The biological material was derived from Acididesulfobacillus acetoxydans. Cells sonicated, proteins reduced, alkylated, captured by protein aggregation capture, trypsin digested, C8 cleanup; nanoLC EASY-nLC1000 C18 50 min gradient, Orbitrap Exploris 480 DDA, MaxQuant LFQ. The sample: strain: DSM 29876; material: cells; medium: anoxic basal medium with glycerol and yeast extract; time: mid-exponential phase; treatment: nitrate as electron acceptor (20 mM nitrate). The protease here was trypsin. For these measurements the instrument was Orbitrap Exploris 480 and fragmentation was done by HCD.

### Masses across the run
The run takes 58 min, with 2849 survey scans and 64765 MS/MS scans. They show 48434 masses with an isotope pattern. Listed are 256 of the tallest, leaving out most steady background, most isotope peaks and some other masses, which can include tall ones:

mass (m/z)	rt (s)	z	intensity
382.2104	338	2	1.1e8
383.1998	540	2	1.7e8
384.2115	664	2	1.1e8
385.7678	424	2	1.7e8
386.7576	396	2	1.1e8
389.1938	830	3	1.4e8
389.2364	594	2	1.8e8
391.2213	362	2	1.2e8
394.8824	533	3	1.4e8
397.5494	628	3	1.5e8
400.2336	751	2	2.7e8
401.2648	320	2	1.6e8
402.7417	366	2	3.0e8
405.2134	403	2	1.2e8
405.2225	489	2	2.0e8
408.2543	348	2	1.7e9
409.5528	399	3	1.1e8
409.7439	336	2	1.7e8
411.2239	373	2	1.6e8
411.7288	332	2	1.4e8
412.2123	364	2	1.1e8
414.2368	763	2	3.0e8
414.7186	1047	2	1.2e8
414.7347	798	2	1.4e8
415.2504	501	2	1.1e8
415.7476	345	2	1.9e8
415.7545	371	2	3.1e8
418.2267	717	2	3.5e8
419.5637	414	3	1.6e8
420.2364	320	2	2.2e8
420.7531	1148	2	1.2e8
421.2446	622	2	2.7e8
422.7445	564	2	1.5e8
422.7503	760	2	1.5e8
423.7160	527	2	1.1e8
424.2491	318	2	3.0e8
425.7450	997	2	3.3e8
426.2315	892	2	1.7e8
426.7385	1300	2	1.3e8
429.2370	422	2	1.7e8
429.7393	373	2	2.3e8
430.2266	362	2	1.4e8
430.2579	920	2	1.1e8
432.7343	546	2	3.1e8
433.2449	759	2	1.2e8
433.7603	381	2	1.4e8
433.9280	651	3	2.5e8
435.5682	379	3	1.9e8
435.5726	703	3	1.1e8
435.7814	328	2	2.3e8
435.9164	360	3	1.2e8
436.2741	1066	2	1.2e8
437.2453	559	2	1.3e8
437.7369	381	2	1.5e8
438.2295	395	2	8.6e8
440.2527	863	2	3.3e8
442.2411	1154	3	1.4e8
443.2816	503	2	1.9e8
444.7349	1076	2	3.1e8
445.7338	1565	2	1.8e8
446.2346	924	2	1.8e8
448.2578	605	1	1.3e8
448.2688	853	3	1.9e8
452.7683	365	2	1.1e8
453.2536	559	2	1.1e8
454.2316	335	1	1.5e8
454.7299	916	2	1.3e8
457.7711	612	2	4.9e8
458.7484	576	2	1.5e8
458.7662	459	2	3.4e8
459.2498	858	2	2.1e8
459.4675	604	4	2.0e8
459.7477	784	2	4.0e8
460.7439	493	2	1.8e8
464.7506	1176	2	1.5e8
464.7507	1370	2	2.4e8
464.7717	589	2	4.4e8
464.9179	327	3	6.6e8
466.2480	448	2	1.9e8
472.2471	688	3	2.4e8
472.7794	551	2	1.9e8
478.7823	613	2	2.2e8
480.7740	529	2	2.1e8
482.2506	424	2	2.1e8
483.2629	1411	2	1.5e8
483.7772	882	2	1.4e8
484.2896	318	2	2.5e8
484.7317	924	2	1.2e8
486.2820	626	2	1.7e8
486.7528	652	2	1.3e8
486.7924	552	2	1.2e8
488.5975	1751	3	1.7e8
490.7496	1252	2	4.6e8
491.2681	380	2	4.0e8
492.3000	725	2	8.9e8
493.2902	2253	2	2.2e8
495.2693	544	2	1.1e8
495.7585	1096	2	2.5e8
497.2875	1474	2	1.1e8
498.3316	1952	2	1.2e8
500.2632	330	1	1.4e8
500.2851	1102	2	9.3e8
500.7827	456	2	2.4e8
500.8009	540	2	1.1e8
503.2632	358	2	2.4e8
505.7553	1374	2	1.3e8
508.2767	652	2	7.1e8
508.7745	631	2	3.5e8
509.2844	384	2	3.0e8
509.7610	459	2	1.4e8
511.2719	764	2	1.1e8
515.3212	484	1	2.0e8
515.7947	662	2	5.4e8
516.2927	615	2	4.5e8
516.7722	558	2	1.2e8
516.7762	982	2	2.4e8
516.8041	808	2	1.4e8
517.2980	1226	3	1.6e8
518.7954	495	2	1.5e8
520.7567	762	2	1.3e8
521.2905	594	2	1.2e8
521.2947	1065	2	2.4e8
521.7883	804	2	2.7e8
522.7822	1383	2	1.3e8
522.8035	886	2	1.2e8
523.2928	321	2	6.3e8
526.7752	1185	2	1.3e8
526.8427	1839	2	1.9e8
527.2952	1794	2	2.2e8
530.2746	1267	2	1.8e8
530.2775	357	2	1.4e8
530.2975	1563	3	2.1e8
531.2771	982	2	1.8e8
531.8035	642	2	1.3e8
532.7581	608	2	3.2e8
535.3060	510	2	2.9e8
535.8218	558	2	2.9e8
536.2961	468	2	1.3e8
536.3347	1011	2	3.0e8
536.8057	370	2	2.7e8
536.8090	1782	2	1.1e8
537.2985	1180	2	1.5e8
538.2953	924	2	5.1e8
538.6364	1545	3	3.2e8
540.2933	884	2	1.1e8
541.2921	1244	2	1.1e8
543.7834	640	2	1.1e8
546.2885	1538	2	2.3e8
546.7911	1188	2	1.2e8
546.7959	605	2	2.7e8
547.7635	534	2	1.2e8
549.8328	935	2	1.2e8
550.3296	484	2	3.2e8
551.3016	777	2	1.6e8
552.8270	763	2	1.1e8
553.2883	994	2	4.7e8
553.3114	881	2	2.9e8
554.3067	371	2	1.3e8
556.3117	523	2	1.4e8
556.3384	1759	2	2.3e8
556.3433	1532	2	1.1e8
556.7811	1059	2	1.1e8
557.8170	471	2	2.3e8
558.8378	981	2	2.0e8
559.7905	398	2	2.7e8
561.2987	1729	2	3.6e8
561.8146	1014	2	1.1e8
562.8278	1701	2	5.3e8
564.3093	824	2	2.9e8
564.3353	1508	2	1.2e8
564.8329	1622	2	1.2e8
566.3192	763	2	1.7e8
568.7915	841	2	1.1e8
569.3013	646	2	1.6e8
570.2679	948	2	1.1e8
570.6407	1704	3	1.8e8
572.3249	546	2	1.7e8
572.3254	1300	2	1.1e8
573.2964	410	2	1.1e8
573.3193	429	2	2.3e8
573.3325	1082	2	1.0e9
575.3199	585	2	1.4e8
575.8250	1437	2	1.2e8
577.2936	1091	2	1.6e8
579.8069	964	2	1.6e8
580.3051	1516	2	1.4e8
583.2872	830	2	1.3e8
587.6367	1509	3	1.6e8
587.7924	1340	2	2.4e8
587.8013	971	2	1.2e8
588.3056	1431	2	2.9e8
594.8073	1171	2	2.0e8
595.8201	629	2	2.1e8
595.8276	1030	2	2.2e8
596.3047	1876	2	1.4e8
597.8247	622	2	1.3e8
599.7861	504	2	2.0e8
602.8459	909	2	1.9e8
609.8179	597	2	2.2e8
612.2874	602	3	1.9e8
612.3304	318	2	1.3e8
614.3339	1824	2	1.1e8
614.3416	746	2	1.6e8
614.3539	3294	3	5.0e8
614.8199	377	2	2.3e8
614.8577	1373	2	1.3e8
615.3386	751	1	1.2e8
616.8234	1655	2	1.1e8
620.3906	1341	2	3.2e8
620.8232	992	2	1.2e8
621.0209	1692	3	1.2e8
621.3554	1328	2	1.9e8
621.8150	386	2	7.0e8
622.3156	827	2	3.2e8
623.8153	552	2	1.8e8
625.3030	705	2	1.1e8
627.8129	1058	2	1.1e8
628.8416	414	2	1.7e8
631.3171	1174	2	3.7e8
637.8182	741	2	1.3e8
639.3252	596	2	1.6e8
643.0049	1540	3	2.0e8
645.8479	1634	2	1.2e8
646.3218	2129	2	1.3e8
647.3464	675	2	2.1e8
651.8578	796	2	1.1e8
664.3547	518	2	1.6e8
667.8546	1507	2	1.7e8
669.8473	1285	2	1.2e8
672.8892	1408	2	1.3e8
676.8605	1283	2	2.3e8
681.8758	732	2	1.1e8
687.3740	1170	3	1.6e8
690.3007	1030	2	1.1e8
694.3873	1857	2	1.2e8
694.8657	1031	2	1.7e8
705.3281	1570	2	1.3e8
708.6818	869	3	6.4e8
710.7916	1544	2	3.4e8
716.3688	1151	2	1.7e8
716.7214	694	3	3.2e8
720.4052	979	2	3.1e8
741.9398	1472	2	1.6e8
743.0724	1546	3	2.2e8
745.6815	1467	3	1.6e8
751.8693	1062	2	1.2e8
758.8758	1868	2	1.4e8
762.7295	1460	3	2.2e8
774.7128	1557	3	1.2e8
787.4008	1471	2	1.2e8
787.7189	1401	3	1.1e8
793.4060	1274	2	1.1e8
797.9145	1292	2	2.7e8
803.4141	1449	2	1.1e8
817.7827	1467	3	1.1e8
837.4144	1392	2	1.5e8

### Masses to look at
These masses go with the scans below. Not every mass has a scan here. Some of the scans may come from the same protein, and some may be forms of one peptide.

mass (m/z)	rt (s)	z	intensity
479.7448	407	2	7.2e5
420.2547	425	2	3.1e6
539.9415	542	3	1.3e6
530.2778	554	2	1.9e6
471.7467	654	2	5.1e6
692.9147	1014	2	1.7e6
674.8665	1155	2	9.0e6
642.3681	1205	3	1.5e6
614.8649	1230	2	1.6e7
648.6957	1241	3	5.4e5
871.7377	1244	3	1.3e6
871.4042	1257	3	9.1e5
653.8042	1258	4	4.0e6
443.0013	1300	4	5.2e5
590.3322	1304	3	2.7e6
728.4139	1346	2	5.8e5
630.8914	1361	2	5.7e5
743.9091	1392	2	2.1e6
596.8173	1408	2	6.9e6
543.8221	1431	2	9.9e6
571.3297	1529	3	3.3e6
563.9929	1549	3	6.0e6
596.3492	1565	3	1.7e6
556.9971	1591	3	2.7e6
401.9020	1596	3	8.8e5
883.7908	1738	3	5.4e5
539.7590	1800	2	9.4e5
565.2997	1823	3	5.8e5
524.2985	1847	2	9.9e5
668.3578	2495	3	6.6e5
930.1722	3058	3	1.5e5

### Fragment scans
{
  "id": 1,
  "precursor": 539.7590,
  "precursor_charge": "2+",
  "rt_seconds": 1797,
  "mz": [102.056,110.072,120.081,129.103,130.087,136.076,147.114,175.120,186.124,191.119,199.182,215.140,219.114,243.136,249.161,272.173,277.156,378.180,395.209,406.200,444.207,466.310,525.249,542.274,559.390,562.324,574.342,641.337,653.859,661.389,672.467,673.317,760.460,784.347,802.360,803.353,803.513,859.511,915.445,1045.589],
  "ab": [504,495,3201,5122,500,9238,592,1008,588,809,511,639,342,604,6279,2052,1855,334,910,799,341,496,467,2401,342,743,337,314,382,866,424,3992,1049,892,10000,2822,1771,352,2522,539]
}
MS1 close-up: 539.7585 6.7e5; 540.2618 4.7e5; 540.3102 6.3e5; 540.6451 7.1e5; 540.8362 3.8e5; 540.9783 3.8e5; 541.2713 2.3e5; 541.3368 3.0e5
Possible peptides:
1. YLEMFGYR 0.99
From: Glutamate synthase large subunit domain 1 stand-alone protein (DEACI_1340, A0A8S0XVY5)
Peak labels: imm E at 102.056 | imm F at 120.081 | imm Y at 136.076 | y1 at 175.120 | int(LE-CO) at 215.140 | int(LE) at 243.136 | a2 at 249.161 | b2 at 277.156 | y3-NH3 at 378.180 | y3 at 395.209 | b3 at 406.200 | y4-NH3 at 525.249 | y4 at 542.274 | y5 at 673.317 | y6-H2O at 784.347 | y6 at 802.360 | y7 at 915.445
Probably mixed in: FAELLGEVVVADTKK/3 at m/z 540.31, with y1 at 147.114 | b2 at 219.114 | y5 at 562.324 | y6 at 661.389 | y7 at 760.460 | y10 at 1045.589

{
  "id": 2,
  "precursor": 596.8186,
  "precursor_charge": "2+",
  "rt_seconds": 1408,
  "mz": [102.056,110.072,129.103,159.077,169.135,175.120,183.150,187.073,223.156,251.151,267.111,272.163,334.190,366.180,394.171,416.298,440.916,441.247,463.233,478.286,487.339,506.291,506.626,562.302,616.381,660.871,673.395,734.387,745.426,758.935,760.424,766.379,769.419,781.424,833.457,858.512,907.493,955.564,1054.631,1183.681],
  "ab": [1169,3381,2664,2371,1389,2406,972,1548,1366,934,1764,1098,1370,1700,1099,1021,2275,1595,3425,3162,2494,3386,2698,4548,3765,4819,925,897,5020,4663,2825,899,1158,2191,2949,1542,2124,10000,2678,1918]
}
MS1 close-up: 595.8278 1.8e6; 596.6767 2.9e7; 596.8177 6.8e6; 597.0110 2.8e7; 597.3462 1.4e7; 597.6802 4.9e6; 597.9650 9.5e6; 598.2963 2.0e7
Possible peptides:
1. GEVFSGQDIIK 0.90
From: Glutamate synthase large subunit domain 1 stand-alone protein (DEACI_1340, A0A8S0XVY5)
Peak labels: imm E at 102.056 | y1-H2O at 129.103 | a2 at 159.077 | b2 at 187.073 | y6 at 673.395 | y7 at 760.424 | y8 at 907.493
Probably mixed in: TGIPVHEVPLEEALKR/3 at m/z 596.67, with y1 at 175.120 | b3 at 272.163 | y3 at 416.298 | y4 at 487.339 | y5 at 616.381 | b7 at 734.387 | b8 at 833.457 | y9 at 1054.631

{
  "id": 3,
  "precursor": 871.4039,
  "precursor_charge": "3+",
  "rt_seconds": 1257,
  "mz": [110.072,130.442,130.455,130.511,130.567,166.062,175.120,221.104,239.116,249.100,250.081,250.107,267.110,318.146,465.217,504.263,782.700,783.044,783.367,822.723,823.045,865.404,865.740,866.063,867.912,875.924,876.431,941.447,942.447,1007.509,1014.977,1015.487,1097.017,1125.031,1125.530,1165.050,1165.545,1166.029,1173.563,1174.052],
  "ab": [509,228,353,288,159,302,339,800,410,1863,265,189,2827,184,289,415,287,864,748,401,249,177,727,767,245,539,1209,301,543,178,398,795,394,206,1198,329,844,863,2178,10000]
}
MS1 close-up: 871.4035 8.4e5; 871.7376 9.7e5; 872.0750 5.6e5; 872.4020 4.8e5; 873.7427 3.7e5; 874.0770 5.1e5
Possible peptides:
1. EHPGYFMPQQFENGANPEAHRR 0.90
From: Cysteine synthase (DEACI_2343, A0A8S0XBV4)
Peak labels: imm H at 110.072 | y1 at 175.120 | a2 at 239.116 | b2-H2O at 249.100 | b2 at 267.110 | int(PGY) at 318.146 | int(PGYF) at 465.217 | y9 2+ at 504.263 | y20 3+ at 782.700 | precursor-H2O 3+ at 865.404 | precursor-NH3 3+ at 865.740 | y15 2+ at 875.924 | y16 2+ at 941.447 | y9 at 1007.509 | y17 2+ at 1014.977 | y17 2+ isotope at 1015.487 | y19 2+ at 1125.031 | y20-NH3 2+ at 1165.050 | y20-NH3 2+ isotope at 1165.545 | y20 2+ at 1173.563

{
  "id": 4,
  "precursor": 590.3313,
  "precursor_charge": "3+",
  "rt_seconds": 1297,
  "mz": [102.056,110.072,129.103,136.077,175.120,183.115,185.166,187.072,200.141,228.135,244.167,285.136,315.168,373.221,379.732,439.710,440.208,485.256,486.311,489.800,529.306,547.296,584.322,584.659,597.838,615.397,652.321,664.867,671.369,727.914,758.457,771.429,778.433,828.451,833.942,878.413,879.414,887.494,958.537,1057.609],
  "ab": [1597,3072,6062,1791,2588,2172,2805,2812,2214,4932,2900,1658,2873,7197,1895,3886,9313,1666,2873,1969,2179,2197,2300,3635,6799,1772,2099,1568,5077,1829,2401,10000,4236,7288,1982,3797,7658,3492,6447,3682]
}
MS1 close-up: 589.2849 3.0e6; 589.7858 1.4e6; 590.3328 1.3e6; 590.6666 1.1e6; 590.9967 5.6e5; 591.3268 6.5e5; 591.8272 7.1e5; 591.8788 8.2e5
Possible peptides:
1. LNSLFHVAESGKIPTR 0.99
From: Glutamate synthase large subunit domain 1 stand-alone protein (DEACI_1340, A0A8S0XVY5)
Peak labels: imm E at 102.056 | imm H at 110.072 | y1 at 175.120 | a2 at 200.141 | b2 at 228.135 | int(FH) at 285.136 | b3 at 315.168 | y3 at 373.221 | y7 2+ at 379.732 | int(SLFH) at 485.256 | y4 at 486.311 | y10 2+ at 529.306 | precursor-H2O 3+ at 584.322 | precursor-NH3 3+ at 584.659 | y11 2+ at 597.838 | y12 2+ at 671.369 | y13 2+ at 727.914 | y7 at 758.457 | y14 2+ at 771.429 | y15 2+ at 828.451 | y8 at 887.494 | y9 at 958.537 | y10 at 1057.609

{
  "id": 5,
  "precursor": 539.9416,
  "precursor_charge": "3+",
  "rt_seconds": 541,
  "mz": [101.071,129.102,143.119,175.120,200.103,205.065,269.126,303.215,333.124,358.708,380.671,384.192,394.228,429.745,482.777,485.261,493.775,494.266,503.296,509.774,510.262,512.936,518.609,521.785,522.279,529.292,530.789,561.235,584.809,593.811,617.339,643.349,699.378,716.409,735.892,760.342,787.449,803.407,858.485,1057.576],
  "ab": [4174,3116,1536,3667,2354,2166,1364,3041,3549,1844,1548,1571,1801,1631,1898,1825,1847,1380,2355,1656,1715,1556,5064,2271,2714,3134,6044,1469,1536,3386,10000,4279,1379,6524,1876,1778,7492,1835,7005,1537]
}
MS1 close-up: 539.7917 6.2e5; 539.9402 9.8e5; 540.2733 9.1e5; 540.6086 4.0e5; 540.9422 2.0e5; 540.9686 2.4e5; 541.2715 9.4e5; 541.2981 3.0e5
Possible peptides:
1. M[Oxidation]GQVEAQAAVNAEKR 0.99
From: ATP-dependent protease ATPase subunit HslU (hslU, A0A8S0XZS8)
Peak labels: imm Q at 101.071 | y1 at 175.120 | int(AQ) at 200.103 | b2 at 205.065 | b3-CH4SO at 269.126 | y2 at 303.215 | b3 at 333.124 | y6 2+ at 358.708 | y7 2+ at 394.228 | y8 2+ at 429.745 | y9-NH3 2+ at 485.261 | y9 2+ at 493.775 | y4 at 503.296 | precursor-CH4SO 3+ at 518.609 | y10 2+ at 529.292 | b5 at 561.235 | y11-H2O 2+ at 584.809 | y11 2+ at 593.811 | y5 at 617.339 | y12 2+ at 643.349 | y6-NH3 at 699.378 | y6 at 716.409 | y14 2+ at 735.892 | y7 at 787.449 | y8 at 858.485 | y10 at 1057.576

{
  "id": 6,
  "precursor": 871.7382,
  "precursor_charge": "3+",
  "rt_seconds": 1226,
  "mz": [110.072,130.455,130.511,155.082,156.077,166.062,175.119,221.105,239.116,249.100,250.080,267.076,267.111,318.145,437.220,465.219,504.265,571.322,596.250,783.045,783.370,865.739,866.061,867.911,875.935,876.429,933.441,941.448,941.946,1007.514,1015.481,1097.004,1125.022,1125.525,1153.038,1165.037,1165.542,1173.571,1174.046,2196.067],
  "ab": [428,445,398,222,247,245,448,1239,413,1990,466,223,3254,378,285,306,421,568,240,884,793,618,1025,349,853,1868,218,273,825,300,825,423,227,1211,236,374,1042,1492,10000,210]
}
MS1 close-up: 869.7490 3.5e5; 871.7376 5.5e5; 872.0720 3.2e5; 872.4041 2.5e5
Compared with scan 3, the neutral mass is about 1.00 Da heavier. Recurring here: that scan's b2, y1, y9 and y9 2+. Moved by the same mass, divided by the ion's charge: that scan's y15 2+ to 876.429, y16 2+ to 941.946, y17 2+ to 1015.481, y19 2+ to 1125.525, y20 2+ to 1174.046.
Possible peptides:
1. EHPGYFMPQQFEN[Deamidated]GANPEAHRR 0.85
2. something else 0.15
From: Cysteine synthase (DEACI_2343, A0A8S0XBV4)
Peak labels: imm H at 110.072 | int(PG) at 155.082 | y1 at 175.119 | a2 at 239.116 | b2-H2O at 249.100 | b2 at 267.111 | int(PGY) at 318.145 | int(PGYF) at 465.219 | y9 2+ at 504.265 | precursor-H2O 3+ at 865.739 | precursor-NH3 3+ at 866.061 | y15-NH3 2+ at 867.911 | y15 2+ at 876.429 | y16-NH3 2+ at 933.441 | y16 2+ at 941.946 | y9 at 1007.514 | y17 2+ at 1015.481 | y18 2+ at 1097.004 | y19 2+ at 1125.525 | y20-H2O 2+ at 1165.037 | y20-NH3 2+ at 1165.542 | y20 2+ at 1174.046

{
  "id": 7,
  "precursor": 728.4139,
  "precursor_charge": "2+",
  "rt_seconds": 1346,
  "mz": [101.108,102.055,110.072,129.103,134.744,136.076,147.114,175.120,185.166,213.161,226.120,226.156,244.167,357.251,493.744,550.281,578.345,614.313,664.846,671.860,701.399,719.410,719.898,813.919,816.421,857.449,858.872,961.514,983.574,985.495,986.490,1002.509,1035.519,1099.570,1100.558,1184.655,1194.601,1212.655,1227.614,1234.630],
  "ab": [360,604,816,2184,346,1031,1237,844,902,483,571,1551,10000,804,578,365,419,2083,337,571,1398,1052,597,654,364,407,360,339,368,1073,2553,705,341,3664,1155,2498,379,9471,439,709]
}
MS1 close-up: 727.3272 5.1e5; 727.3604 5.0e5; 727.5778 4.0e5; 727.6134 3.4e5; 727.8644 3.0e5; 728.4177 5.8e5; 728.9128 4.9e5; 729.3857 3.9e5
Possible peptides:
1. LTEELRDEILPK 0.99
From: ATP-dependent protease ATPase subunit HslU (hslU, A0A8S0XZS8)
Peak labels: imm K at 101.108 | imm E at 102.055 | y1-H2O at 129.103 | y1 at 147.114 | y2-H2O at 226.156 | y2 at 244.167 | y3 at 357.251 | b8 2+ at 493.744 | b9 2+ at 550.281 | y11 2+ at 671.860 | precursor-H2O 2+ at 719.410 | precursor-NH3 2+ at 719.898 | b7 at 857.449 | y8 at 983.574 | b8 at 986.490 | b9 at 1099.570 | a10 at 1184.655 | b10 at 1212.655

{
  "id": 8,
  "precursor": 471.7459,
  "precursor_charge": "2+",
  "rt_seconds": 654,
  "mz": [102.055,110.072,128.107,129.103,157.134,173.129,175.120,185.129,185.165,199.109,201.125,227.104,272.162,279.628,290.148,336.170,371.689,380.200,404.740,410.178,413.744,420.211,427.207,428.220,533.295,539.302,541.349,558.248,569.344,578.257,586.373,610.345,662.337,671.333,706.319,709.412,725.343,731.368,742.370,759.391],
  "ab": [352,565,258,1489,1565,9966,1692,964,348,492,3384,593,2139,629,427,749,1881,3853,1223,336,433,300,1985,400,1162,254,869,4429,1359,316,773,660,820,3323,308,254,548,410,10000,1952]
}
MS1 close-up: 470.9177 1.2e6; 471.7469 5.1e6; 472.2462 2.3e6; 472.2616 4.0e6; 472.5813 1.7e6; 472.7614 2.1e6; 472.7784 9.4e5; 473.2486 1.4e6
Possible peptides:
1. SIALMHDR 0.99
From: Glutamate synthase large subunit domain 1 stand-alone protein (DEACI_1340, A0A8S0XVY5)
Peak labels: imm H at 110.072 | int(IA-CO) at 157.134 | a2 at 173.129 | y1 at 175.120 | int(IA) at 185.129 | b2 at 201.125 | b3 at 272.162 | y4 2+ at 279.628 | y2 at 290.148 | y5 2+ at 336.170 | y6 2+ at 371.689 | y3-NH3 at 410.178 | y3 at 427.207 | y4 at 558.248 | y5 at 671.333 | y6-NH3 at 725.343 | y6 at 742.370
Probably mixed in: HVDPEQVAQHVR/3 at m/z 472.25, with b5 at 578.257 | y5 at 610.345 | b6 at 706.319 | y6 at 709.412

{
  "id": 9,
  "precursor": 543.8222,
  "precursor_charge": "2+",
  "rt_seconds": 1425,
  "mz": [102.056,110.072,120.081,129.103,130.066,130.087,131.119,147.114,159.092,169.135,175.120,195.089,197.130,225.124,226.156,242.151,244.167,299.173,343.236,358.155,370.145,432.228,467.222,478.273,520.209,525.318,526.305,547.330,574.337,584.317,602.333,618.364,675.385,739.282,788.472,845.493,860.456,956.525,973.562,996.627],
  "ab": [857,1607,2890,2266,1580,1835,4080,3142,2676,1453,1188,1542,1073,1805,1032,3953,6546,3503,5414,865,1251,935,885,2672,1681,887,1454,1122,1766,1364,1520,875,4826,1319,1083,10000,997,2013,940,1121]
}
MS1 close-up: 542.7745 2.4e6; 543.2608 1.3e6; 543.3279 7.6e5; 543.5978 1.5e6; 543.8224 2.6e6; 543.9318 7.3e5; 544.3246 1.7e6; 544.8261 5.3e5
Possible peptides:
1. IQGIGAGFVPK 0.99
From: Cysteine synthase (DEACI_2343, A0A8S0XBV4)
Peak labels: imm F at 120.081 | y1-H2O at 129.103 | y1-NH3 at 130.087 | y1 at 147.114 | int(VP-CO) at 169.135 | int(VP) at 197.130 | b2-NH3 at 225.124 | y2-H2O at 226.156 | b2 at 242.151 | y2 at 244.167 | b3 at 299.173 | y3 at 343.236 | y5 at 547.330 | y6 at 618.364 | y7 at 675.385 | y8 at 788.472 | y9 at 845.493 | y10-NH3 at 956.525

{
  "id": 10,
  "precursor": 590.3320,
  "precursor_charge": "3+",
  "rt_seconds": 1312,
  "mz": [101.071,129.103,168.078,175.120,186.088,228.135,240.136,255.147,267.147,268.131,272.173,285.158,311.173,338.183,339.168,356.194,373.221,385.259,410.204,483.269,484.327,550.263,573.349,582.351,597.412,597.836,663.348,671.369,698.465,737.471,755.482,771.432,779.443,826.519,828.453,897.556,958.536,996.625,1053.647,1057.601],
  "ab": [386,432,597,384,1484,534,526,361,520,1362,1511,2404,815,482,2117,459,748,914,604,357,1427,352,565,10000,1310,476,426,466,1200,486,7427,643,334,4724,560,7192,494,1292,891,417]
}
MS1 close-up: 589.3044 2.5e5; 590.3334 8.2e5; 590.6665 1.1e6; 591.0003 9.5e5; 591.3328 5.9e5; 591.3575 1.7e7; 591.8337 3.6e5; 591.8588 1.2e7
The same precursor as scan 4 and at about the same time. Recurring here: scan 4's y1, y3, y9, y10, y11 2+, y12 2+, y14 2+ and y15 2+.
Possible peptides:
1. LNSLFHVAESGKIPTR 0.85
2. something else 0.15
From: Glutamate synthase large subunit domain 1 stand-alone protein (DEACI_1340, A0A8S0XVY5)
Peak labels: y1 at 175.120 | b2 at 228.135 | y3-NH3 at 356.194 | y3 at 373.221 | y11 2+ at 597.836 | y12 2+ at 671.369 | y14 2+ at 771.432 | y15 2+ at 828.453 | y9 at 958.536 | y10 at 1057.601

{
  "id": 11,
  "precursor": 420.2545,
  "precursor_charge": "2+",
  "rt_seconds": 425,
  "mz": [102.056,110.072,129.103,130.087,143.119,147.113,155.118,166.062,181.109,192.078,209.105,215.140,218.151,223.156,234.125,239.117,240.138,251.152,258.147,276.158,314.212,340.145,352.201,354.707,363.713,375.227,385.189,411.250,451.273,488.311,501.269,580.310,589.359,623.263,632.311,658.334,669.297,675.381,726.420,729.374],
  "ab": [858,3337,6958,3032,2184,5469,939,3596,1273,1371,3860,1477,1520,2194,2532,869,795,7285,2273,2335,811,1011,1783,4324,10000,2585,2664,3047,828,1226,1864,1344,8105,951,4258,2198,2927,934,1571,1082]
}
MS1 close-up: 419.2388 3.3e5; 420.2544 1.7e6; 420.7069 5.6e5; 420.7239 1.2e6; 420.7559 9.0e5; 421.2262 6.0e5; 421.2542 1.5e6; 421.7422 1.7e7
Possible peptides:
1. LHTIVEK 0.99
From: ATP-dependent protease ATPase subunit HslU (hslU, A0A8S0XZS8)
Peak labels: imm E at 102.056 | imm H at 110.072 | y1-H2O at 129.103 | y1-NH3 at 130.087 | y1 at 147.113 | int(TI) at 215.140 | a2 at 223.156 | int(HT) at 239.117 | b2 at 251.152 | y2-H2O at 258.147 | y2 at 276.158 | int(TIV) at 314.212 | b3 at 352.201 | y6-H2O 2+ at 354.707 | y6 2+ at 363.713 | y3 at 375.227 | precursor-H2O 2+ at 411.250 | int(HTIV) at 451.273 | y4 at 488.311 | y5 at 589.359 | b6-H2O at 675.381 | y6 at 726.420

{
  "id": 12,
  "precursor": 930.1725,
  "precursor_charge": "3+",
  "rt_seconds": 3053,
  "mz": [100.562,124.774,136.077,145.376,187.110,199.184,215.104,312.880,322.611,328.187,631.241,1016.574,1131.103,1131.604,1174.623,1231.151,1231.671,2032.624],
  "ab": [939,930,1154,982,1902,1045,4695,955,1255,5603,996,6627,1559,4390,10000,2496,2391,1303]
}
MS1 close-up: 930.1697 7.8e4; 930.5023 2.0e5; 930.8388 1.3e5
Possible peptides:
1. DVLISGGDPLTLSDERLEYIISNLR 0.60
2. something else 0.40
From: L-lysine 2,3-aminomutase (DEACI_2443, A0A8S0WP87), if the peptide is right
Peak labels: imm Y at 136.077 | a2 at 187.110 | b2 at 215.104 | b3 at 328.187 | y17 2+ at 1016.574 | y20 2+ at 1131.103 | y21 2+ at 1174.623 | y22 2+ at 1231.151

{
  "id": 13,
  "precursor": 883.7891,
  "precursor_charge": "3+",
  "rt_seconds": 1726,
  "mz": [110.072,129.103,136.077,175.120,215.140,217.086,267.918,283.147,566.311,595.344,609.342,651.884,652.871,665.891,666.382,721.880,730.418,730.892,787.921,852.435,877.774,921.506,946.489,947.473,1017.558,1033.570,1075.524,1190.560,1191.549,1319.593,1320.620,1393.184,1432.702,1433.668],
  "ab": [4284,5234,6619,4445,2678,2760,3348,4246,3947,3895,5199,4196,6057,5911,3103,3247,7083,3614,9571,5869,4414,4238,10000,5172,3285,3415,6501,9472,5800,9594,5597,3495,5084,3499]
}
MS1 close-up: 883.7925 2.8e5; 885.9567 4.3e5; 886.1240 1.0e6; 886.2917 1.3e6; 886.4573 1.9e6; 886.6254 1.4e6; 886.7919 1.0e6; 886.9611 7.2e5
Possible peptides:
1. YFVRPKPESLLEDESEDELVVR 0.90
From: Glutamate synthase large subunit domain 1 stand-alone protein (DEACI_1340, A0A8S0XVY5)
Peak labels: imm Y at 136.077 | y1 at 175.120 | a2 at 283.147 | b4 at 566.311 | b10 2+ at 609.342 | b11 2+ at 665.891 | y6 at 730.418 | b13 2+ at 787.921 | b14 2+ at 852.435 | y8 at 946.489 | b8 at 1017.558 | y9 at 1075.524 | y10 at 1190.560 | y11 at 1319.593 | y12 at 1432.702

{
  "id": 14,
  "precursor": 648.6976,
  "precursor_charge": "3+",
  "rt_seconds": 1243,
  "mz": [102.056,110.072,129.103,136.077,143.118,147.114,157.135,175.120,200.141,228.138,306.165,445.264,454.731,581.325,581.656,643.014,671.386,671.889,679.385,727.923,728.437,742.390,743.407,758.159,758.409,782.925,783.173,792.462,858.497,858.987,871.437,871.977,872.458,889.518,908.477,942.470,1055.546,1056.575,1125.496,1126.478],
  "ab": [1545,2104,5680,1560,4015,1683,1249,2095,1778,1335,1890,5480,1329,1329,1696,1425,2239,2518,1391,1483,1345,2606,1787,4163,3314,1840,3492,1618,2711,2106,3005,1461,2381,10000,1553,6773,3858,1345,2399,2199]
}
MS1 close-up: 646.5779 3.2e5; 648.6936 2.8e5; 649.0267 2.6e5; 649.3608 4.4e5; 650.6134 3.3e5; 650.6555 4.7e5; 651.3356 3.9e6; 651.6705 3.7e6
Possible peptides:
1. RLAGQTDEALPLEQFKK 0.90
From: L-lysine 2,3-aminomutase (DEACI_2443, A0A8S0WP87)
Peak labels: imm E at 102.056 | y1-H2O at 129.103 | y1 at 147.114 | y7 2+ at 445.264 | precursor-NH3 3+ at 643.014 | y5 at 679.385 | b7 at 742.390 | y6 at 792.462 | b8 at 871.437 | y7 at 889.518 | b9 at 942.470 | b10 at 1055.546

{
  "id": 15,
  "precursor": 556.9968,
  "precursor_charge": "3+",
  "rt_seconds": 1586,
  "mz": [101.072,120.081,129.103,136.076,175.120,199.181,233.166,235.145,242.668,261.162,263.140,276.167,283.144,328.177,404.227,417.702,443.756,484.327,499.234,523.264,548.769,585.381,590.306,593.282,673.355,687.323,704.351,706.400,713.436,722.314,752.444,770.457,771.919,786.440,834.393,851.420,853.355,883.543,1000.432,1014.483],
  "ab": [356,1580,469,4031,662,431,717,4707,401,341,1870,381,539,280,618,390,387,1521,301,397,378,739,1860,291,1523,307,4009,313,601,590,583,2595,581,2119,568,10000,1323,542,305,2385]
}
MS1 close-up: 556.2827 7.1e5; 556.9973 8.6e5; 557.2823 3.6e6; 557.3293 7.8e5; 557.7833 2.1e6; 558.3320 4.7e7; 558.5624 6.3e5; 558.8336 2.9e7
Possible peptides:
1. KADSVTALIGQTPVIR 0.90
From: Cysteine synthase (DEACI_2343, A0A8S0XBV4)
Peak labels: imm Q at 101.072 | y1 at 175.120 | y4 2+ at 242.668 | b7-H2O 2+ at 328.177 | y4 at 484.327 | y5 at 585.381 | b7 at 673.355 | y6 at 713.436 | y7-H2O at 752.444 | y7 at 770.457 | b8 at 786.440 | y8 at 883.543
Probably mixed in: VYFNWQTR/2 at m/z 557.28, with b2 at 263.140 | y2 at 276.167 | y3 at 404.227 | y4 at 590.306 | y5 at 704.351 | y6 at 851.420 | y7 at 1014.483

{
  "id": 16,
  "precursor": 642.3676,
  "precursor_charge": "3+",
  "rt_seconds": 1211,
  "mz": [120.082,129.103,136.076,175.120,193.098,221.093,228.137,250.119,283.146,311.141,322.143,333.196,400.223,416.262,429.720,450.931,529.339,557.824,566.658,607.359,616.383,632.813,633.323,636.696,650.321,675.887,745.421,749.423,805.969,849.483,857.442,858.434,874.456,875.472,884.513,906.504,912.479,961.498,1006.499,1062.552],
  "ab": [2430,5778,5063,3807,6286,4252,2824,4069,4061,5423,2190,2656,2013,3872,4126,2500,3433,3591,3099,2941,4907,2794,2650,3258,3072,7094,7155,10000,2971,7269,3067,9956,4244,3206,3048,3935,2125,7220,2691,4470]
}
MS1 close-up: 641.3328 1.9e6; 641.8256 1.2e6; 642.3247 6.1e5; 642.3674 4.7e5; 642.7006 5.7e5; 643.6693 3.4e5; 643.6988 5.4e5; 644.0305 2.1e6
Compared with scan 10, this peptide measures about 156.11 Da heavier. The peaks in common include that scan's b2 and y1. Shifted by that mass, divided by the ion's charge: scan 10's y11 2+ to 675.887 (y12 2+ here), y12 2+ to 749.423 (y13 2+ here), y14 2+ to 849.483 (y15 2+ here), y15 2+ to 906.504 (y16 2+ here).
Possible peptides:
1. LNSLFHVAESGKIPTRR 0.99
From: Glutamate synthase large subunit domain 1 stand-alone protein (DEACI_1340, A0A8S0XVY5)
Peak labels: imm F at 120.082 | y1 at 175.120 | b2 at 228.137 | y10 2+ at 557.824 | y15 3+ at 566.658 | y11 2+ at 607.359 | precursor-NH3 3+ at 636.696 | y12 2+ at 675.887 | y13 2+ at 749.423 | y14 2+ at 805.969 | y15 2+ at 849.483 | y16 2+ at 906.504

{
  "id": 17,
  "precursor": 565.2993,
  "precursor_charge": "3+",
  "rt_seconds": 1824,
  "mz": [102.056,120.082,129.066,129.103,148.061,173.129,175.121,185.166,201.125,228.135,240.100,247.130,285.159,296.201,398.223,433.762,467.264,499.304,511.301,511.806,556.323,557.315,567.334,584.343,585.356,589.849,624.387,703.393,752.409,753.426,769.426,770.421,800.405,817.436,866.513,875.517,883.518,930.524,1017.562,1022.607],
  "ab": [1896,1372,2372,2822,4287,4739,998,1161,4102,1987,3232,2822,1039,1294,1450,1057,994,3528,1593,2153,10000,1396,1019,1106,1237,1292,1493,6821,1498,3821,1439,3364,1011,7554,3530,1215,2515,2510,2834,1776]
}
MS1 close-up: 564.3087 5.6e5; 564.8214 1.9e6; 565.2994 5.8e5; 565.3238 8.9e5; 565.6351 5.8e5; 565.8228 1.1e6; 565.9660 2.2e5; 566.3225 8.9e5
Possible peptides:
1. EQEEGVGVLELLNHK 0.90
From: L-lysine 2,3-aminomutase (DEACI_2443, A0A8S0WP87)
Peak labels: a1 at 102.056 | y1-H2O at 129.103 | b2-H2O at 240.100 | y7 2+ at 433.762 | y4 at 511.301 | y9 2+ at 511.806 | y11 2+ at 589.849 | y5 at 624.387 | y6 at 753.426 | y7 at 866.513 | y9 at 1022.607

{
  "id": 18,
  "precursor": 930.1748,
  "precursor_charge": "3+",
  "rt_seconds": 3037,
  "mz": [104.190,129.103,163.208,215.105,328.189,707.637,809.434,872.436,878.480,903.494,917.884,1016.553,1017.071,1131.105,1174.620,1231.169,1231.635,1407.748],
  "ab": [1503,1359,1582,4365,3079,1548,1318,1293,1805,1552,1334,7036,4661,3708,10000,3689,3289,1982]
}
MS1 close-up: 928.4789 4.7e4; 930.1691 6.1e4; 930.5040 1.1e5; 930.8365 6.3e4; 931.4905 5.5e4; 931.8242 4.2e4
Possible peptides:
1. DVLISGGDPLTLSDERLEYIISNLR 0.60
2. something else 0.40
From: L-lysine 2,3-aminomutase (DEACI_2443, A0A8S0WP87), if the peptide is right
Peak labels: b2 at 215.105 | b3 at 328.189 | y20 2+ at 1131.105 | y21 2+ at 1174.620 | y22 2+ at 1231.169

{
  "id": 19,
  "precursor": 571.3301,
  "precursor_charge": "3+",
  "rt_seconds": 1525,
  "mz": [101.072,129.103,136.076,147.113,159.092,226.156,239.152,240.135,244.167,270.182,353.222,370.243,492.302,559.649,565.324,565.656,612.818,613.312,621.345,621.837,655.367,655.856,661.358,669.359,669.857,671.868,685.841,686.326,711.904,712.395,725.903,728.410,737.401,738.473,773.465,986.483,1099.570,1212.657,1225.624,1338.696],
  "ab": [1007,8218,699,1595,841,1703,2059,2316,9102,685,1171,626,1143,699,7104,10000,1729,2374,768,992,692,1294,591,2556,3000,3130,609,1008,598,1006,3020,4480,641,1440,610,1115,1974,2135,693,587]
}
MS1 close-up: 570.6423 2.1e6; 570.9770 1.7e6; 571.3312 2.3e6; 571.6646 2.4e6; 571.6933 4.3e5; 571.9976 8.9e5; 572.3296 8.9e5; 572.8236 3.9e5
Relative to scan 7, this peptide measures about 256.16 Da heavier. Shared peaks include scan 7's y1, y2 and y11 2+.
Possible peptides:
1. QKLTEELRDEILPK 0.90
From: ATP-dependent protease ATPase subunit HslU (hslU, A0A8S0XZS8)
Peak labels: a1 at 101.072 | y1-H2O at 129.103 | y1 at 147.113 | y2-H2O at 226.156 | b2-H2O at 239.152 | b2-NH3 at 240.135 | y2 at 244.167 | b3-NH3 at 353.222 | b3 at 370.243 | y8 2+ at 492.302 | precursor-H2O 3+ at 565.324 | precursor-NH3 3+ at 565.656 | b10-H2O 2+ at 612.818 | b10-NH3 2+ at 613.312 | y10 2+ at 621.345 | b11-H2O 2+ at 669.359 | b11-NH3 2+ at 669.857 | y11 2+ at 671.868 | b12-H2O 2+ at 725.903 | y12 2+ at 728.410 | b11-NH3 at 1338.696

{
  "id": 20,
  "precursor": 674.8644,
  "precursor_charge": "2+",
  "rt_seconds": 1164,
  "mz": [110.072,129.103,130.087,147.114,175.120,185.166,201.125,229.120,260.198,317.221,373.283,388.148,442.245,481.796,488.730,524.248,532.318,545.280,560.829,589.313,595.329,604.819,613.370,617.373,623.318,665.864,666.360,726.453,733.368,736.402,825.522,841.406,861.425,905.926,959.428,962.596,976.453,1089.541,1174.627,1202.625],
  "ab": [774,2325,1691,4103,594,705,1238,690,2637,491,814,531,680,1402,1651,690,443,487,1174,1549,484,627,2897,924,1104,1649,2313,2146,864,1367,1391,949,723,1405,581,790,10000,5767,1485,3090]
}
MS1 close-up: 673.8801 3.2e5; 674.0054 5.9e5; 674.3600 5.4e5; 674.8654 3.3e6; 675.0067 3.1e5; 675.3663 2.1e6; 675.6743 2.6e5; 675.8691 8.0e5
Possible peptides:
1. RGEVFSGQDIIK 0.90
From: Glutamate synthase large subunit domain 1 stand-alone protein (DEACI_1340, A0A8S0XVY5)
Peak labels: y1-H2O at 129.103 | y1-NH3 at 130.087 | y1 at 147.114 | int(EV-CO) at 201.125 | int(EV) at 229.120 | y2 at 260.198 | y3 at 373.283 | int(SGQD) at 388.148 | b4 at 442.245 | b9 2+ at 488.730 | b5 at 589.313 | precursor-H2O 2+ at 665.864 | precursor-NH3 2+ at 666.360 | b7 at 733.368 | b8 at 861.425 | b9-NH3 at 959.428 | b9 at 976.453 | b10 at 1089.541 | y11-H2O at 1174.627 | b11 at 1202.625

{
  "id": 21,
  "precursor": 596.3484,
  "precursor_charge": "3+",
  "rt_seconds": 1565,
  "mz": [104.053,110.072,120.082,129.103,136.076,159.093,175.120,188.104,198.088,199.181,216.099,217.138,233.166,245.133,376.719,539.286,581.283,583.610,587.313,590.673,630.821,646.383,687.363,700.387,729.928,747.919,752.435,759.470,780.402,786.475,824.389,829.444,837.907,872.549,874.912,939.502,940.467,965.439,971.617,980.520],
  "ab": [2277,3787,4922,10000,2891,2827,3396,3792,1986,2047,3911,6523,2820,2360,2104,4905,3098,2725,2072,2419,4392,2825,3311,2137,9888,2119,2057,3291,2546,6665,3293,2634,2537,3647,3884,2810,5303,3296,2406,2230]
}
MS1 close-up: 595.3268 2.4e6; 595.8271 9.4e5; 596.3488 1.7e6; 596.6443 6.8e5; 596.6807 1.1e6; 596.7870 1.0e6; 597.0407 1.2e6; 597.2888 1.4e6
Possible peptides:
1. NTITEEKVLLEELKK 0.90
From: Glycerol operon regulatory protein (DEACI_1570, A0A8S0XWB2)
Peak labels: y1-H2O at 129.103 | a2 at 188.104 | b2-H2O at 198.088 | b2 at 216.099 | precursor-NH3 3+ at 590.673 | y5 at 646.383 | y12 2+ at 729.928 | y6 at 759.470 | y13 2+ at 786.475 | y7 at 872.549 | y8 at 971.617

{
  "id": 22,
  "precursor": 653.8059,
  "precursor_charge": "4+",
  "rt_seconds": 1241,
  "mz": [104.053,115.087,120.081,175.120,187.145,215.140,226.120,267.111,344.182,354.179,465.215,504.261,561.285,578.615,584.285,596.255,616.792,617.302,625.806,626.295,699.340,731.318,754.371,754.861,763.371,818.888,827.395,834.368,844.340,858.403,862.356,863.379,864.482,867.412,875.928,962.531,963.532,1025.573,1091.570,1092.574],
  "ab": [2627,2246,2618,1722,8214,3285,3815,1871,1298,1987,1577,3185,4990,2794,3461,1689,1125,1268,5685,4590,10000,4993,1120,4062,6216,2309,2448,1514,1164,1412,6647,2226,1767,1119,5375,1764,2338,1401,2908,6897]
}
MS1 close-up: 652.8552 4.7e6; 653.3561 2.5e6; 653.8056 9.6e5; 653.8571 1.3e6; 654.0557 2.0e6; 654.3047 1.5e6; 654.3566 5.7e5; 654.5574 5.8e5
The same neutral mass as scan 3, in a different charge state and at about the same time. The peaks in common include scan 3's b2, y1, y9 2+ and y15 2+.
Possible peptides:
1. EHPGYFMPQQFENGANPEAHRR 0.90
From: Cysteine synthase (DEACI_2343, A0A8S0XBV4)
Peak labels: imm M at 104.053 | imm F at 120.081 | y1 at 175.120 | int(PQ) at 226.120 | b2 at 267.111 | int(PQQ) at 354.179 | int(PGYF) at 465.215 | y9 2+ at 504.261 | y10 2+ at 561.285 | y15 3+ at 584.285 | int(PGYFM) at 596.255 | y11 2+ at 625.806 | y12 2+ at 699.340 | b6 at 731.318 | y13-H2O 2+ at 754.371 | y13-NH3 2+ at 754.861 | y13 2+ at 763.371 | y14-NH3 2+ at 818.888 | y14 2+ at 827.395 | a7 at 834.368 | b7-H2O at 844.340 | b7 at 862.356 | y15-NH3 2+ at 867.412 | y15 2+ at 875.928

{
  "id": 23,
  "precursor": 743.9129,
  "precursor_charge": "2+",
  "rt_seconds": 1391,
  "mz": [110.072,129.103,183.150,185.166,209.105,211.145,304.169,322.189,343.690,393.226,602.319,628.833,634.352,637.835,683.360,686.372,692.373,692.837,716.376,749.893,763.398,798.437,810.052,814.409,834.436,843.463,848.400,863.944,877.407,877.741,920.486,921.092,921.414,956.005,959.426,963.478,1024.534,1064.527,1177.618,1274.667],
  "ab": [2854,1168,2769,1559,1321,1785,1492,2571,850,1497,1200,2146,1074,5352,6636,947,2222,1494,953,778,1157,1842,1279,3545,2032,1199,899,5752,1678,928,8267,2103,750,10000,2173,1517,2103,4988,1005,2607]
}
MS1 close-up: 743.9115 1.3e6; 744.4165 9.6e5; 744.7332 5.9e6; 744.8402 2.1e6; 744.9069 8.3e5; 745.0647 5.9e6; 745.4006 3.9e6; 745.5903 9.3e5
Possible peptides:
1. VIPLTEAESTGITR 0.99
From: L-lysine 2,3-aminomutase (DEACI_2443, A0A8S0WP87)
Peak labels: a2 at 185.166 | y12-H2O 2+ at 628.833 | y6 at 634.352 | y12 2+ at 637.835 | y7 at 763.398 | y8 at 834.436 | y9 at 963.478 | y10 at 1064.527 | y11 at 1177.618 | y12 at 1274.667

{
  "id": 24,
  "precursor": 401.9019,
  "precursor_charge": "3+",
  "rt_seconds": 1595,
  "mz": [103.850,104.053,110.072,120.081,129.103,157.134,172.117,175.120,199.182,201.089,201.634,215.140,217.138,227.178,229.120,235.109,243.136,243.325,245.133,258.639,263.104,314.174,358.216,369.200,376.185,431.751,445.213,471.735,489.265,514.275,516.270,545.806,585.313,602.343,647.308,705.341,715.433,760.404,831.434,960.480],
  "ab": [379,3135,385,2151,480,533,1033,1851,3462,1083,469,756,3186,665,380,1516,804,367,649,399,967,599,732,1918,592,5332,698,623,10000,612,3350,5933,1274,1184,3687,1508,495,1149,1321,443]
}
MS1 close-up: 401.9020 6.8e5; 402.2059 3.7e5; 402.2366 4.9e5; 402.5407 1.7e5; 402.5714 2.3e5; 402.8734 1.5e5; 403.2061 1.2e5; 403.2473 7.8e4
Possible peptides:
1. IIDFLAEARR 0.99
From: Glycerol operon regulatory protein (DEACI_1570, A0A8S0XWB2)
Peak labels: imm F at 120.081 | y1 at 175.120 | a2 at 199.182 | int(AE) at 201.089 | y3 2+ at 201.634 | b2 at 227.178 | int(ID) at 229.120 | int(DF-CO) at 235.109 | int(DF) at 263.104 | int(LAE) at 314.174 | y6 2+ at 358.216 | y7 2+ at 431.751 | b4 at 489.265 | y4-NH3 at 514.275 | y9 2+ at 545.806 | y5-NH3 at 585.313 | y5 at 602.343 | y6 at 715.433 | y8-NH3 at 960.480
Probably mixed in: MLEAIMFGHR/3 at m/z 402.21, with b2 at 245.133 | y3 at 369.200 | b4 at 445.213 | y4 at 516.270 | y5 at 647.308 | y7 at 831.434

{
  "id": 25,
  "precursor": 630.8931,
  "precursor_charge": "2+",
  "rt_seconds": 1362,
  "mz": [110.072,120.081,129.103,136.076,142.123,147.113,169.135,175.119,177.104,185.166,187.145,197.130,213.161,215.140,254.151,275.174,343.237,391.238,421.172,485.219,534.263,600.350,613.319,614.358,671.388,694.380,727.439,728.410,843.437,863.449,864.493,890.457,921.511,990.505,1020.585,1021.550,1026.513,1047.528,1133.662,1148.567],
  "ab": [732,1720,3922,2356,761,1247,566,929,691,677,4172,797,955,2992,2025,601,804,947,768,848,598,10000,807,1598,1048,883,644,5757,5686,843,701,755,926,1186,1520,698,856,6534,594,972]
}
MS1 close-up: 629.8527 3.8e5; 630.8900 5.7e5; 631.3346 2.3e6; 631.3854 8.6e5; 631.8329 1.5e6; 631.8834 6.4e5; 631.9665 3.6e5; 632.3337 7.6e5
Possible peptides:
1. VLLAHLPAGELK 0.90
From: Glycerol operon regulatory protein (DEACI_1570, A0A8S0XWB2)
Peak labels: imm H at 110.072 | y1-H2O at 129.103 | y1 at 147.113 | a2 at 185.166 | b2 at 213.161 | y6 at 614.358 | y7 at 727.439 | y8 at 864.493
Probably mixed in: LTGFDGAPLTNR/2 at m/z 631.33, with y1 at 175.119 | b2 at 215.140 | y5 at 600.350 | y6 at 671.388 | y7 at 728.410 | y8 at 843.437 | y9 at 990.505 | y10 at 1047.528

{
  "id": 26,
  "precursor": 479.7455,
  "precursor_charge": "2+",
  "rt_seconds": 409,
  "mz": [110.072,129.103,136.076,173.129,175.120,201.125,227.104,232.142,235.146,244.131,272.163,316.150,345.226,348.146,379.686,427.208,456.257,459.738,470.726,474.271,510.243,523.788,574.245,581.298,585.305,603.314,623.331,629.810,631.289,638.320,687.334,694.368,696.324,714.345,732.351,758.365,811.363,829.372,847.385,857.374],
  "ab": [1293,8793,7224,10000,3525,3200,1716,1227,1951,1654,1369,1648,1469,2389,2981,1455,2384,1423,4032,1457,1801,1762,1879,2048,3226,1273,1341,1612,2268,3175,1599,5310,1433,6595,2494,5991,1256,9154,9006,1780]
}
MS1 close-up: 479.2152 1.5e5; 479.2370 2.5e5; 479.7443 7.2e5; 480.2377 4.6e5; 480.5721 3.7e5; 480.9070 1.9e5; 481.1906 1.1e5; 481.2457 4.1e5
Relative to scan 8, this peptide measures about 16.00 Da heavier. The peaks in common include that scan's b2, b3, y1 and y3. Shifted by that mass, divided by the ion's charge: that scan's y4 to 574.245, y5 to 687.334, y6 to 758.365, y6 2+ to 379.686.
Possible peptides:
1. SIALM[Oxidation]HDR 0.99
From: Glutamate synthase large subunit domain 1 stand-alone protein (DEACI_1340, A0A8S0XVY5)
Peak labels: imm H at 110.072 | a2 at 173.129 | y1 at 175.120 | b2 at 201.125 | b3 at 272.163 | y6 2+ at 379.686 | y3 at 427.208 | y4-CH4SO at 510.243 | y4 at 574.245 | y5-CH4SO at 623.331 | y5 at 687.334 | y6-CH4SO at 694.368 | y6 at 758.365

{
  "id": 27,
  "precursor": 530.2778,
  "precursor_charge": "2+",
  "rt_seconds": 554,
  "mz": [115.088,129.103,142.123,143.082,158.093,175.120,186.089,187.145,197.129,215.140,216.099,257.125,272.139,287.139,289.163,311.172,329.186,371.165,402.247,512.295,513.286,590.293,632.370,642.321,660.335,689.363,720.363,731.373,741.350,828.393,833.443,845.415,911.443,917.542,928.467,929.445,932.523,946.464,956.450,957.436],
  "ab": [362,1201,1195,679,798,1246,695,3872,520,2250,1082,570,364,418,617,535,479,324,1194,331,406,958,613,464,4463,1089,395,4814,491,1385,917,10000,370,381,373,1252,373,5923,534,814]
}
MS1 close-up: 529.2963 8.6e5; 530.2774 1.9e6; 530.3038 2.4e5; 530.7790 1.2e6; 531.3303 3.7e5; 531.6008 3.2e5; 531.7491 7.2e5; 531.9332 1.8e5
Possible peptides:
1. ITNAEELNR 0.99
From: L-lysine 2,3-aminomutase (DEACI_2443, A0A8S0WP87)
Peak labels: y1-NH3 at 158.093 | y1 at 175.120 | int(NA) at 186.089 | a2 at 187.145 | b2-H2O at 197.129 | b2 at 215.140 | int(TN) at 216.099 | y2-NH3 at 272.139 | int(TNA) at 287.139 | y2 at 289.163 | b3-H2O at 311.172 | b3 at 329.186 | y3 at 402.247 | y4-H2O at 513.286 | y5-H2O at 642.321 | y5 at 660.335 | y6 at 731.373 | y7-NH3 at 828.393 | y7 at 845.415 | y8-NH3 at 929.445 | y8 at 946.464

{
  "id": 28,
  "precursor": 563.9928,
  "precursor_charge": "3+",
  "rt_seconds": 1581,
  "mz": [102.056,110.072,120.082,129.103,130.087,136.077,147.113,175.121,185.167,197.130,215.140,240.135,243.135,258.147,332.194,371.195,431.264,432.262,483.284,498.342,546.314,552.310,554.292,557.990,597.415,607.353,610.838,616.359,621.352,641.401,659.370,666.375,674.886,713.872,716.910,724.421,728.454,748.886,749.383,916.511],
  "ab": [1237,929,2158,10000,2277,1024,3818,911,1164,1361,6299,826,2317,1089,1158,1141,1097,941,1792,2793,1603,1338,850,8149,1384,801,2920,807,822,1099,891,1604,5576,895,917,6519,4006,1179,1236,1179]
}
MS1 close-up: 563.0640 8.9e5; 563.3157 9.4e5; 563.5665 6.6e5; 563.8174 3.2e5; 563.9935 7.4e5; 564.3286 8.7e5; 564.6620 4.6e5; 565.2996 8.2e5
Possible peptides:
1. EIVKELDRYIVGQK 0.99
From: ATP-dependent protease ATPase subunit HslU (hslU, A0A8S0XZS8)
Peak labels: a1 at 102.056 | y1-H2O at 129.103 | y1-NH3 at 130.087 | imm Y at 136.077 | y1 at 147.113 | a2 at 215.140 | b2 at 243.135 | y2-NH3 at 258.147 | y3 at 332.194 | y4 at 431.264 | y7 2+ at 432.262 | y12 3+ at 483.284 | y9 2+ at 546.314 | precursor-H2O 3+ at 557.990 | y10 2+ at 610.838 | b10-H2O 2+ at 621.352 | y11-NH3 2+ at 666.375 | y11 2+ at 674.886 | y12 2+ at 724.421

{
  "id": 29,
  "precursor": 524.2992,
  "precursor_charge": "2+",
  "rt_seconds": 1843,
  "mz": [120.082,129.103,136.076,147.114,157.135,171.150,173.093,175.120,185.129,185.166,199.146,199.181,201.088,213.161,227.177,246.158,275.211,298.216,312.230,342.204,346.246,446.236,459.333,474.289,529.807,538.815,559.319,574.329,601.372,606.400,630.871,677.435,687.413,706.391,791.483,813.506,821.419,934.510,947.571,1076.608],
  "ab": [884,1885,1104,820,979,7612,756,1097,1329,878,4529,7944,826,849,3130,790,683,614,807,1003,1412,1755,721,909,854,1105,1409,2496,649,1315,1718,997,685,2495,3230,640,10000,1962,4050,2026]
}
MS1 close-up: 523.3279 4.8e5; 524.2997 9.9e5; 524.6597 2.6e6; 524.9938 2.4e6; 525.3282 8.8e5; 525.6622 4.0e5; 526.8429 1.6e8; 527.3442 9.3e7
Compared with scan 24, this peptide measures about 156.10 Da lighter. The peaks in common include that scan's b2 and y1. Shifted by that mass: scan 24's y5 to 446.236 (y4 here), y6 to 559.319 (y5 here).
Possible peptides:
1. IIDFLAEAR 0.99
From: Glycerol operon regulatory protein (DEACI_1570, A0A8S0XWB2)
Peak labels: imm F at 120.082 | int(LA-CO) at 157.135 | int(AE-CO) at 173.093 | y1 at 175.120 | int(LA) at 185.129 | a2 at 199.181 | int(AE) at 201.088 | b2 at 227.177 | y2 at 246.158 | b3 at 342.204 | y4 at 446.236 | y5 at 559.319 | y6 at 706.391 | y7 at 821.419 | y8 at 934.510
Probably mixed in: VVILAEGVNAFIAKK/3 at m/z 524.66, with y1 at 147.114 | b2 at 199.146 | y2 at 275.211 | b3 at 312.230 | y3 at 346.246 | y4 at 459.333 | y5 at 606.400 | y6 at 677.435 | y7 at 791.483 | y9 at 947.571 | y10 at 1076.608

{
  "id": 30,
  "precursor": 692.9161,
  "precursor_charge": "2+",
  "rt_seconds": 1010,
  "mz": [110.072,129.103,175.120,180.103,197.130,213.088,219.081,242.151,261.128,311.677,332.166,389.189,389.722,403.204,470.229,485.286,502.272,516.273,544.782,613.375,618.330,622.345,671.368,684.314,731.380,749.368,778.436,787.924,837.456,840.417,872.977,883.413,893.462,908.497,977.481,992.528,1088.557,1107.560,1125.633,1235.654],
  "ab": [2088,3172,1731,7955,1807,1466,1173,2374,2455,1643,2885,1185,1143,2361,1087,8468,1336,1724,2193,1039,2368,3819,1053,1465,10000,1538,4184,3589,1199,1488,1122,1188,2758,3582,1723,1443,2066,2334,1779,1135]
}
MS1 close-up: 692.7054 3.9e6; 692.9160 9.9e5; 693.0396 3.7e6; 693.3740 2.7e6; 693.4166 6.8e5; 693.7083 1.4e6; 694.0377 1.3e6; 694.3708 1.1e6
Possible peptides:
1. RILTEPQSSLIK 0.40
2. something else 0.60
From: ATP-dependent protease ATPase subunit HslU (hslU, A0A8S0XZS8), if the peptide is right
Peak labels: y1-H2O at 129.103 | b5 at 613.375 | b8-NH3 at 908.497 | b10 at 1125.633
Probably mixed in: IM[Oxidation]AAVLPEKDVDGVHPVNR/3 at m/z 692.71, with y1 at 175.120 | b2 at 261.128 | b3 at 332.166 | b4 at 403.204 | y4 at 485.286 | b5 at 502.272 | y5 at 622.345 | y7 at 778.436 | y8 at 893.462 | y9 at 992.528 | y10 at 1107.560 | y11 at 1235.654

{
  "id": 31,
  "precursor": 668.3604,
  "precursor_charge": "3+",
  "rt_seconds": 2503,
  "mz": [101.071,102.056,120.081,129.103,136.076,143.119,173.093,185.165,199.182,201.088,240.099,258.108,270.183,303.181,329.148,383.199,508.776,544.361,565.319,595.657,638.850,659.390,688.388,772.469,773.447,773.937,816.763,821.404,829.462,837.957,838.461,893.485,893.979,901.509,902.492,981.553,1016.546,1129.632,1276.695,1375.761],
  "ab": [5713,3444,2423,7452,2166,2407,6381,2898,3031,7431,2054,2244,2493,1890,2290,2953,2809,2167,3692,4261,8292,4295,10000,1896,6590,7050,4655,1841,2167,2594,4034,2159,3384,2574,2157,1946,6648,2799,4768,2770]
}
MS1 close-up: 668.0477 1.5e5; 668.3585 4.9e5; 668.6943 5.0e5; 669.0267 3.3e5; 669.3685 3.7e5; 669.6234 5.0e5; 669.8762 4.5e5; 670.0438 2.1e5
Possible peptides:
1. AEQEGIVFLDEIDKIAGR 0.99
From: ATP-dependent protease ATPase subunit HslU (hslU, A0A8S0XZS8)
Peak labels: imm Q at 101.071 | imm E at 102.056 | imm F at 120.081 | a2 at 173.093 | b2 at 201.088 | int(GIV) at 270.183 | y3 at 303.181 | b3 at 329.148 | y9 2+ at 508.776 | y5 at 544.361 | y10 2+ at 565.319 | y11 2+ at 638.850 | y6 at 659.390 | y12 2+ at 688.388 | y7 at 772.469 | y14 2+ at 773.447 | y15-NH3 2+ at 829.462 | y15 2+ at 837.957 | y15 2+ isotope at 838.461 | y16-NH3 2+ at 893.485 | y16-NH3 2+ isotope at 893.979 | y8 at 901.509 | y9 at 1016.546 | y10 at 1129.632 | y11 at 1276.695 | y12 at 1375.761

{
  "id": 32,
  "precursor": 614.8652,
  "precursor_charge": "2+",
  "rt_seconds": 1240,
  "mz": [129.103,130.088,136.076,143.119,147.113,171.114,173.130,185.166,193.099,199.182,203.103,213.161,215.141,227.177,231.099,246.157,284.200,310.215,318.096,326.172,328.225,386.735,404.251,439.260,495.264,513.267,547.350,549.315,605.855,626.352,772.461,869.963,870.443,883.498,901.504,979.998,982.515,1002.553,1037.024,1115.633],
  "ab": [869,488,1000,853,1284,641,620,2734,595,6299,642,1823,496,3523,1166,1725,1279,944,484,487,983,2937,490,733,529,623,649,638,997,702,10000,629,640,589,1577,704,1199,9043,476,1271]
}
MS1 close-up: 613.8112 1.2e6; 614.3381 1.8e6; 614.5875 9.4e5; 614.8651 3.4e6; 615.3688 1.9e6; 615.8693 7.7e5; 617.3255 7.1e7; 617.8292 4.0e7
Possible peptides:
1. ILTEPQSSLIK 0.99
From: ATP-dependent protease ATPase subunit HslU (hslU, A0A8S0XZS8)
Peak labels: y1-H2O at 129.103 | y1-NH3 at 130.088 | y1 at 147.113 | a2 at 199.182 | int(TE-CO) at 203.103 | int(LT) at 215.141 | b2 at 227.177 | int(TE) at 231.099 | b3-H2O at 310.215 | b3 at 328.225 | y7 2+ at 386.735 | b4-H2O at 439.260 | int(PQSSL) at 513.267 | y5 at 547.350 | y10-H2O 2+ at 549.315 | precursor-H2O 2+ at 605.855 | int(PQSSLI) at 626.352 | y7 at 772.461 | y8-H2O at 883.498 | y8 at 901.504 | y9 at 1002.553 | y10 at 1115.633

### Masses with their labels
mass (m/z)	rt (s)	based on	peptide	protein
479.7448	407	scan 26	SIALM[Oxidation]HDR	Glutamate synthase large subunit domain 1 stand-alone protein (A0A8S0XVY5)
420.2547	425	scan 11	LHTIVEK	hslU
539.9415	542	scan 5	M[Oxidation]GQVEAQAAVNAEKR	hslU
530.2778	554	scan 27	ITNAEELNR	L-lysine 2,3-aminomutase (A0A8S0WP87)
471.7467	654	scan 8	SIALMHDR	Glutamate synthase large subunit domain 1 stand-alone protein (A0A8S0XVY5)
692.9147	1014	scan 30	RILTEPQSSLIK (only a guess)	hslU, if the peptide is right
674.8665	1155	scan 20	RGEVFSGQDIIK	Glutamate synthase large subunit domain 1 stand-alone protein (A0A8S0XVY5)
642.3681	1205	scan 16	LNSLFHVAESGKIPTRR	Glutamate synthase large subunit domain 1 stand-alone protein (A0A8S0XVY5)
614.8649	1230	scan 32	ILTEPQSSLIK	hslU
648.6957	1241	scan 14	RLAGQTDEALPLEQFKK	L-lysine 2,3-aminomutase (A0A8S0WP87)
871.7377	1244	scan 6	EHPGYFMPQQFEN[Deamidated]GANPEAHRR	Cysteine synthase (A0A8S0XBV4)
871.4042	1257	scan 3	EHPGYFMPQQFENGANPEAHRR	Cysteine synthase (A0A8S0XBV4)
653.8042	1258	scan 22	EHPGYFMPQQFENGANPEAHRR	Cysteine synthase (A0A8S0XBV4)
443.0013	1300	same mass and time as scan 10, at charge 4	LNSLFHVAESGKIPTR	Glutamate synthase large subunit domain 1 stand-alone protein (A0A8S0XVY5)
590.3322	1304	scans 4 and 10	LNSLFHVAESGKIPTR	Glutamate synthase large subunit domain 1 stand-alone protein (A0A8S0XVY5)
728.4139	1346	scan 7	LTEELRDEILPK	hslU
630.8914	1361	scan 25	VLLAHLPAGELK	Glycerol operon regulatory protein (A0A8S0XWB2)
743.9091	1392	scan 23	VIPLTEAESTGITR	L-lysine 2,3-aminomutase (A0A8S0WP87)
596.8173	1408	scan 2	GEVFSGQDIIK	Glutamate synthase large subunit domain 1 stand-alone protein (A0A8S0XVY5)
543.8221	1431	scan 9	IQGIGAGFVPK	Cysteine synthase (A0A8S0XBV4)
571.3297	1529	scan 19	QKLTEELRDEILPK	hslU
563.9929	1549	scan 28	EIVKELDRYIVGQK	hslU
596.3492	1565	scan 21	NTITEEKVLLEELKK	Glycerol operon regulatory protein (A0A8S0XWB2)
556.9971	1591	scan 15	KADSVTALIGQTPVIR	Cysteine synthase (A0A8S0XBV4)
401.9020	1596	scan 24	IIDFLAEARR	Glycerol operon regulatory protein (A0A8S0XWB2)
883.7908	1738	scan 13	YFVRPKPESLLEDESEDELVVR	Glutamate synthase large subunit domain 1 stand-alone protein (A0A8S0XVY5)
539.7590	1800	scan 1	YLEMFGYR	Glutamate synthase large subunit domain 1 stand-alone protein (A0A8S0XVY5)
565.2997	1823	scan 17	EQEEGVGVLELLNHK	L-lysine 2,3-aminomutase (A0A8S0WP87)
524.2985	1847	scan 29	IIDFLAEAR	Glycerol operon regulatory protein (A0A8S0XWB2)
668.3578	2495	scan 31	AEQEGIVFLDEIDKIAGR	hslU
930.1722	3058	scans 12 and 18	DVLISGGDPLTLSDERLEYIISNLR (uncertain)	L-lysine 2,3-aminomutase (A0A8S0WP87), if the peptide is right

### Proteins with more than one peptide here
- Scans 1, 2, 4, 8, 10, 13, 16, 20 and 26: 7 peptides of Glutamate synthase large subunit domain 1 stand-alone protein (DEACI_1340, A0A8S0XVY5). These scans cover residues 22-41, 81-97, 110-131 and 220-227 of its 364 residues.
- Scans 3, 6, 9, 15 and 22: 3 peptides of Cysteine synthase (DEACI_2343, A0A8S0XBV4). These scans cover residues 6-21, 138-159 and 222-232 of its 308 residues.
- Scans 5, 7, 11, 19, 28, 31 and 32: 7 peptides of ATP-dependent protease ATPase subunit HslU (hslU, A0A8S0XZS8). These scans cover residues 8-21, 38-51, 116-130, 263-280, 358-368 and 410-416 of its 459 residues. Scan 30 may belong here too.
- Scans 14, 17, 23 and 27: 4 peptides of L-lysine 2,3-aminomutase (DEACI_2443, A0A8S0WP87). These scans cover residues 29-51, 137-153 and 383-397 of its 414 residues. Scans 12 and 18 may belong here too.
- Scans 21, 24, 25 and 29: 4 peptides of Glycerol operon regulatory protein (DEACI_1570, A0A8S0XWB2). These scans cover residues 21-30, 150-161 and 175-189 of its 270 residues.